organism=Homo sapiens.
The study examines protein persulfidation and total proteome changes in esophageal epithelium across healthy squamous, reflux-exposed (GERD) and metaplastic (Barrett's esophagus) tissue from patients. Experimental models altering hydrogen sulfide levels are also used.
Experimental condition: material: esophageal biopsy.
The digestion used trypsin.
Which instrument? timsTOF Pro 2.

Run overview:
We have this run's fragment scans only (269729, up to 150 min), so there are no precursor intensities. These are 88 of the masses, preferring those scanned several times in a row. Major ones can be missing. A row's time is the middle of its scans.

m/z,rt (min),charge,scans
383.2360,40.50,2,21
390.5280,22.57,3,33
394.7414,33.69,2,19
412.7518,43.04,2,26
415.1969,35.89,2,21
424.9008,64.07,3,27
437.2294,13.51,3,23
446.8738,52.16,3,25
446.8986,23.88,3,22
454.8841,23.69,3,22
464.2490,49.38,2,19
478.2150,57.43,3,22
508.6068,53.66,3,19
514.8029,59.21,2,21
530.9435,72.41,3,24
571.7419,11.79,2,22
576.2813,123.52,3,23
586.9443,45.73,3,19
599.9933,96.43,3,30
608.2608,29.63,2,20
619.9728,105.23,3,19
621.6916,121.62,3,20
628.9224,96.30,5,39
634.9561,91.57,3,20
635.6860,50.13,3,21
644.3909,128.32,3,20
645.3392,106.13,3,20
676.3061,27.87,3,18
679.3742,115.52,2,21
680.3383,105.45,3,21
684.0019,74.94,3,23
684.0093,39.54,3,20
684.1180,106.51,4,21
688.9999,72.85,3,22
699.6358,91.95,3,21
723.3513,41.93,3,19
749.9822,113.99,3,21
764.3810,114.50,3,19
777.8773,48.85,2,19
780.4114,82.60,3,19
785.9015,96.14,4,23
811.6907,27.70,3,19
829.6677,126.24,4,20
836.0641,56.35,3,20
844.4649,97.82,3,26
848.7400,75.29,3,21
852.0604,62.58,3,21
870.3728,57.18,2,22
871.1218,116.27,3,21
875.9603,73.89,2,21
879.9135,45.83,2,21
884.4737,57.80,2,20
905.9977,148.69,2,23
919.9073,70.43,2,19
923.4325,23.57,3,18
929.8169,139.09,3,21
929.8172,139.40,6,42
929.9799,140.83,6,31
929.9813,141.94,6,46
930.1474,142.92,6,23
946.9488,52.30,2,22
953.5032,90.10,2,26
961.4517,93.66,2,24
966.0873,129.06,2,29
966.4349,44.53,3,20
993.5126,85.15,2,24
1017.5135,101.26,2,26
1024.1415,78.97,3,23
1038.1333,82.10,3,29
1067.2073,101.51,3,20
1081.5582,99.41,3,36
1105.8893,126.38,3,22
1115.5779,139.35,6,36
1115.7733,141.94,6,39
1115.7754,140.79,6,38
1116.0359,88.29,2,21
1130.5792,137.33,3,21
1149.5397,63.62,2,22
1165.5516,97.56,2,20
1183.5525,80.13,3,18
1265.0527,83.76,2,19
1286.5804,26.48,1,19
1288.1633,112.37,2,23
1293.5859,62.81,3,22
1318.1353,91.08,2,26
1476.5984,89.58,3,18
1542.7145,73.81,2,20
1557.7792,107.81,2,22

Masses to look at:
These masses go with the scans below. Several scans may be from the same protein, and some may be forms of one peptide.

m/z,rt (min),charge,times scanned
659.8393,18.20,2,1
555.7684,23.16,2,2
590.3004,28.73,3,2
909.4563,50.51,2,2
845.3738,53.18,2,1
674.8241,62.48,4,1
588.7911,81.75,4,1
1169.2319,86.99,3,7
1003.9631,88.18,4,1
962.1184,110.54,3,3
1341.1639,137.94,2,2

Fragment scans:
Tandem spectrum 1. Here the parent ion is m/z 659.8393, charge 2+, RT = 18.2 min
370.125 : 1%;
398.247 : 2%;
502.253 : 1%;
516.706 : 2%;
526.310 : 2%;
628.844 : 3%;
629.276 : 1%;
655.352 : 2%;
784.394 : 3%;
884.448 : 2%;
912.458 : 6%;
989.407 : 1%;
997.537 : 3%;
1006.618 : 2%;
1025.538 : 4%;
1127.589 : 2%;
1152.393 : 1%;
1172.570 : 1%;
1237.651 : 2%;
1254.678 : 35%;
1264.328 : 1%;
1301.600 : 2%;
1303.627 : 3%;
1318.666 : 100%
Ions assigned:
398.247: b3
526.310: b4
655.352: b5
784.394: b6
912.458: b7
1025.538: b8
1172.570: b9
997.537: a8
Sequence: RQLQEEQLM[+15.9949]K - 0.90

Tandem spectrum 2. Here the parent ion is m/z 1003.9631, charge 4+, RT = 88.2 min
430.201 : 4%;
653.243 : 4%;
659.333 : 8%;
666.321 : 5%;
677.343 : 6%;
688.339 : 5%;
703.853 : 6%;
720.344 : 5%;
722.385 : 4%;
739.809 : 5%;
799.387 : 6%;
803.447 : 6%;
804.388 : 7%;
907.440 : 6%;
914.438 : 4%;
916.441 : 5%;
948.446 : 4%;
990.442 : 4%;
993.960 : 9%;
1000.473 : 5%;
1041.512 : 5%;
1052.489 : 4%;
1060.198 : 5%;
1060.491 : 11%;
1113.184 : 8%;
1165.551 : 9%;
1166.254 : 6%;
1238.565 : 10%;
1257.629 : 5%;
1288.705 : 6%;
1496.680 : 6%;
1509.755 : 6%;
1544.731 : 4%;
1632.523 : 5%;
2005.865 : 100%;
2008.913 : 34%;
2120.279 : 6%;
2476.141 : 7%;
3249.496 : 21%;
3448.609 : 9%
Ions assigned:
666.321: y12++
2476.141: y22
1238.565: y22++
3249.496: y30
677.343: b6
688.339: y6-H2O
659.333: b6-H2O
1060.491: b11-NH3
1496.680: b28-H2O++
Sequence: FTVDTISAGQGDVM[+15.9949]VFVEDPEGNKEEAQVTPDSDKNK - 0.60

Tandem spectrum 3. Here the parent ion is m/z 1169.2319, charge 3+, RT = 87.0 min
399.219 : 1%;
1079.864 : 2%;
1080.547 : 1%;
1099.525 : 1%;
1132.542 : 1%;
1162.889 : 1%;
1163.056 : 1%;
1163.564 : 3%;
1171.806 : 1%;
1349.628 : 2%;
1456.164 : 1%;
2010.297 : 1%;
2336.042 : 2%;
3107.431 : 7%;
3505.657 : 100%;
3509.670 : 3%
Ions assigned:
1099.525: y20++
1349.628: y25++
1456.164: y27++
3107.431: y29
399.219: b4
2336.042: b23-NH3
1163.564: p-NH3+++
3505.657: p
Sequence: GLVEPVNVVDNGDGTHTVTYTPSQEGPYM[+15.9949]VSVK - 0.60

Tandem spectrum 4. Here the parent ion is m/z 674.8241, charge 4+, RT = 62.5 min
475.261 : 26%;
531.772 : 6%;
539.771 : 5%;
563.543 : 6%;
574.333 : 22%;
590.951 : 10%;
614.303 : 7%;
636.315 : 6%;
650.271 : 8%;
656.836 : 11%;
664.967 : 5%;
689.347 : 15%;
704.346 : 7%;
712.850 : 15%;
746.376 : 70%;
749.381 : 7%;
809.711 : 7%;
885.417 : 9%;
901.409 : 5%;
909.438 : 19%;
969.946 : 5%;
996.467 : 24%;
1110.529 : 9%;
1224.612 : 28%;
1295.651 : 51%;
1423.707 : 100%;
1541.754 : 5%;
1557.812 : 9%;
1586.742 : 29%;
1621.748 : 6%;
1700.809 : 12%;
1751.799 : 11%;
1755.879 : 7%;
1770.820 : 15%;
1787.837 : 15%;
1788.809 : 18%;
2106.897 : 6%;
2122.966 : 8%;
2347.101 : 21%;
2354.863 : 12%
Ions assigned:
475.261: y5
574.333: y6
689.347: y7
746.376: y8
909.438: y9
996.467: y10
1110.529: y11
1224.612: b11
1295.651: b12
1423.707: b13
1586.742: b14
1700.809: b15
1787.837: b16
2122.966: b19
1770.820: b16-NH3
885.417: b16-H2O++
Sequence: NGLHRPVSTDFAQYNSYGDVSGGVR - 0.90

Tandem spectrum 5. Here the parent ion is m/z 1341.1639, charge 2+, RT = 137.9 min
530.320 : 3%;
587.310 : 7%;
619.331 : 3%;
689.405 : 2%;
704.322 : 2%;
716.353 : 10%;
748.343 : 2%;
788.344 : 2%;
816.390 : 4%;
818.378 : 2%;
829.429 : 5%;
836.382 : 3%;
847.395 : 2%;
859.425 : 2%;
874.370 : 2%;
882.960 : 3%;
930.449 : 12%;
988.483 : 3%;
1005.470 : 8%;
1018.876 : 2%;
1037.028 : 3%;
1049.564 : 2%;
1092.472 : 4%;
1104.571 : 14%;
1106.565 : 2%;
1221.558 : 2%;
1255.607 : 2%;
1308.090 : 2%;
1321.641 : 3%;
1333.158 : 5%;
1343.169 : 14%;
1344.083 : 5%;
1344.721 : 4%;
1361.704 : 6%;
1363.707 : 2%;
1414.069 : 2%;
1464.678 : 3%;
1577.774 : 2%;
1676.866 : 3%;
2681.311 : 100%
Ions assigned:
587.310: y6
716.353: y7
829.429: y8
1104.571: y11
1361.704: y14
1676.866: y17
748.343: b7
1005.470: b10
1221.558: b12
1464.678: b15
1577.774: b16
930.449: b9-H2O
2681.311: p
Sequence: SADFVVESIGSEVGSLGFAIEGPSQAK - 0.90

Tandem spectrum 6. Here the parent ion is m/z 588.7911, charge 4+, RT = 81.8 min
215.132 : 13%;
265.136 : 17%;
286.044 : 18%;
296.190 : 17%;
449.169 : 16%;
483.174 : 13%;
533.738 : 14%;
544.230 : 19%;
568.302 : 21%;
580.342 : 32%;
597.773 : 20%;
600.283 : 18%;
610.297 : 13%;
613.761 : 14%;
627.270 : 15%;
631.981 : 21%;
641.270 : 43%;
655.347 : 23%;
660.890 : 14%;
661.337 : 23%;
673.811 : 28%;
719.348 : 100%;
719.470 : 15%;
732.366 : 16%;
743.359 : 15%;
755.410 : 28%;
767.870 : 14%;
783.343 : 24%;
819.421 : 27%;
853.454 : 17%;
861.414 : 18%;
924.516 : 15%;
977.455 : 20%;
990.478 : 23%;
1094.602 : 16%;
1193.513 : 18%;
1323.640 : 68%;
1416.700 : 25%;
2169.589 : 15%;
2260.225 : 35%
Ions assigned:
719.348: y6
568.302: y10++
631.981: y17+++
767.870: b14++
600.283: b11-H2O++
673.811: b12-H2O++
Sequence: IETDHWPGPPSFAVVGPDM[+15.9949]KR - 0.60

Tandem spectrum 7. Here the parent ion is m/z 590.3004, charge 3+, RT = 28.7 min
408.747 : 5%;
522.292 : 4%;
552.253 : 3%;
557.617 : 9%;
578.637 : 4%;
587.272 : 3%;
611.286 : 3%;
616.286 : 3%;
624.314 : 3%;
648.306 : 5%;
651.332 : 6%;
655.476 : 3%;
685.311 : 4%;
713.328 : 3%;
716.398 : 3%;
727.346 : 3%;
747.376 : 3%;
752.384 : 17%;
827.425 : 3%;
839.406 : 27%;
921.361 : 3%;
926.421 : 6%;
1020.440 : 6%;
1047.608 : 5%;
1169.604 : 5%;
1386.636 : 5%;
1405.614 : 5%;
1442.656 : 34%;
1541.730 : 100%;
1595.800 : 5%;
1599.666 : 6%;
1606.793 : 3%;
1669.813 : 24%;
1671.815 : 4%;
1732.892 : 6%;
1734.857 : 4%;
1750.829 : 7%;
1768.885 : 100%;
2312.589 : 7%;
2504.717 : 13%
Ions assigned:
522.292: y4
651.332: y5
752.384: y6
839.406: y7
1442.656: y13
1541.730: y14
1669.813: y15
624.314: b12++
747.376: b14++
713.328: y13-NH3++
1768.885: p
Sequence: VKVGKEDSSSTEFVEK - 0.99

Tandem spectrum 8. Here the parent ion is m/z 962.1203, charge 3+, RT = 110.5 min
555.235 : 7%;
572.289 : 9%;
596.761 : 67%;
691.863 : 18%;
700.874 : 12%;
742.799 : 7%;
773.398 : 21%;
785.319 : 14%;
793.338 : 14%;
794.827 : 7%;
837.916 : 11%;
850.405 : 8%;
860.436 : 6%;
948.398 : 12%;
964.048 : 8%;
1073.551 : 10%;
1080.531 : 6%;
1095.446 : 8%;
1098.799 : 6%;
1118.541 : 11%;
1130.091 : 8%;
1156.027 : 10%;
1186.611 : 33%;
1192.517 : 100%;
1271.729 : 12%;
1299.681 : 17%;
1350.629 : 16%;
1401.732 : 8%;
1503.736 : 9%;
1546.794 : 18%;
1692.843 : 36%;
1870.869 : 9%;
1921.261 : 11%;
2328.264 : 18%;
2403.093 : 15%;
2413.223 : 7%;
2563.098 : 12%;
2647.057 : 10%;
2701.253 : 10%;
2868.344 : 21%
Ions assigned:
948.398: y8
1192.517: y10
596.761: y10++
793.338: y13++
1350.629: y22++
1186.611: b10
1299.681: b11
700.874: b12++
1692.843: b14
691.863: b12-H2O++
1546.794: b13-NH3
773.398: b13-H2O++
837.916: b14-H2O++
Sequence: AIYDIERPDLITYEPFYTSGYDDK - 0.90

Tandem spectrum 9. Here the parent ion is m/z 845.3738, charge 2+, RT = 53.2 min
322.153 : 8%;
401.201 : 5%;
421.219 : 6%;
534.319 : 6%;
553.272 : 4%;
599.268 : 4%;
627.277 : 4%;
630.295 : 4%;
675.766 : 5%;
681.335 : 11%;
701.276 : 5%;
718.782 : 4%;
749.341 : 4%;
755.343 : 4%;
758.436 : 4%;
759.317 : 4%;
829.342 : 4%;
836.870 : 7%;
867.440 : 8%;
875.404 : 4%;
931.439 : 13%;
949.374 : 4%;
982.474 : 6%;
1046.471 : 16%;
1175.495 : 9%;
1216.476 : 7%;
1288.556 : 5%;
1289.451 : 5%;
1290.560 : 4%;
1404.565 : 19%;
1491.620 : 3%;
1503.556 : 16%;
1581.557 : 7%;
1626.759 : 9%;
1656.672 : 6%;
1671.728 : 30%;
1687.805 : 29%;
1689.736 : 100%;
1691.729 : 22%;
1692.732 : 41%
Ions assigned:
322.153: y2
421.219: y3
681.335: y5
931.439: y7
1046.471: y8
1175.495: y9
1404.565: y11
401.201: b4
759.317: b7
867.440: y7-CH4SO
836.870: p-NH3++
1689.736: p
Sequence: VSVDNEDSYM[+15.9949]LVM[+15.9949]R - 0.99

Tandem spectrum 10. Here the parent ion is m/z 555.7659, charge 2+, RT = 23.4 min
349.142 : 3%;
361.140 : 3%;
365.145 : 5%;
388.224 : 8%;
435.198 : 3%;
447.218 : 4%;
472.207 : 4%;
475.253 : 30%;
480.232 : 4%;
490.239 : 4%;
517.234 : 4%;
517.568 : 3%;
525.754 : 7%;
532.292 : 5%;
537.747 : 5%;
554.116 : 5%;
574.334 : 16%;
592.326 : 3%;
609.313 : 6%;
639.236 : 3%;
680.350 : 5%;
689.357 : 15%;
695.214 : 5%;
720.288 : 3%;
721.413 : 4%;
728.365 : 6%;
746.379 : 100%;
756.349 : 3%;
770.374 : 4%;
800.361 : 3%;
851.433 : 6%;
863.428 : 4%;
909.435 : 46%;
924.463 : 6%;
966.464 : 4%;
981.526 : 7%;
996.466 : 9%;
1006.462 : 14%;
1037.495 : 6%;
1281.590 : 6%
Compared with scan 4, this peptide measures about 1585.75 Da lighter. Shared peaks include that scan's y5, y6, y7, y8, y9 and y10.
Ions assigned:
388.224: y4
475.253: y5
574.334: y6
689.357: y7
746.379: y8
909.435: y9
996.466: y10
365.145: b3
728.365: y8-H2O
Sequence: NSYGDVSGGVR - 0.99

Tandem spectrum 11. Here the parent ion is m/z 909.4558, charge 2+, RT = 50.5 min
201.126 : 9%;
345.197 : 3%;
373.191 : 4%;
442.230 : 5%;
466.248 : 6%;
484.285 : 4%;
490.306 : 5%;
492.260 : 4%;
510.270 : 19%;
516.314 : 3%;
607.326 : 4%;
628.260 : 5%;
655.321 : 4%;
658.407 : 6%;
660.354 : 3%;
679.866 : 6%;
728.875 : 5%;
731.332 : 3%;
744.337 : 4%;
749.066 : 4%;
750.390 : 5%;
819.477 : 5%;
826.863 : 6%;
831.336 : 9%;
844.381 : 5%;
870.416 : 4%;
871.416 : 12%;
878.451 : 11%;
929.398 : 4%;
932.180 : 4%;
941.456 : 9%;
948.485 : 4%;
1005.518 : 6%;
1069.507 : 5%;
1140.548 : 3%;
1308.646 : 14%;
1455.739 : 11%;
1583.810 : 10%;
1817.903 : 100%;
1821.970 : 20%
Ions assigned:
870.416: y8
941.456: y9
1069.507: y10
1140.548: y11
1308.646: y13
1455.739: y14
1583.810: y15
510.270: b4
607.326: b5
948.485: b9
345.197: b3-H2O
492.260: b4-H2O
660.354: b6-H2O
1817.903: p
Sequence: FSKFPAAQAPDPSETPK - 0.99

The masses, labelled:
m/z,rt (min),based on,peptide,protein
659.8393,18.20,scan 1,RQLQEEQLM[+15.9949]K,ABLIM1
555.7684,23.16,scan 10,NSYGDVSGGVR,ABLIM1
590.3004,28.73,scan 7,VKVGKEDSSSTEFVEK,SNX2
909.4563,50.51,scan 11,FSKFPAAQAPDPSETPK,ABLIM1
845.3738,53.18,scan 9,VSVDNEDSYM[+15.9949]LVM[+15.9949]R,PIP4K2C
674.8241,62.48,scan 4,NGLHRPVSTDFAQYNSYGDVSGGVR,ABLIM1
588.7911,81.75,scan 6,IETDHWPGPPSFAVVGPDM[+15.9949]KR (uncertain),"ABLIM1, if the peptide is right"
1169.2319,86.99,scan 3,GLVEPVNVVDNGDGTHTVTYTPSQEGPYM[+15.9949]VSVK (uncertain),"FLNB, if the peptide is right"
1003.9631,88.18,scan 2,FTVDTISAGQGDVM[+15.9949]VFVEDPEGNKEEAQVTPDSDKNK (uncertain),"FLNB, if the peptide is right"
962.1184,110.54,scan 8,AIYDIERPDLITYEPFYTSGYDDK,ABLIM1
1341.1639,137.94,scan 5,SADFVVESIGSEVGSLGFAIEGPSQAK,FLNB

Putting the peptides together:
- Scans 1, 4, 8, 10 and 11: 5 peptides of Actin-binding LIM protein 1 (ABLIM1, O14639). These scans cover residues 394-417, 547-563, 600-609 and 662-686 of its 778 residues. Scan 6 may belong here too.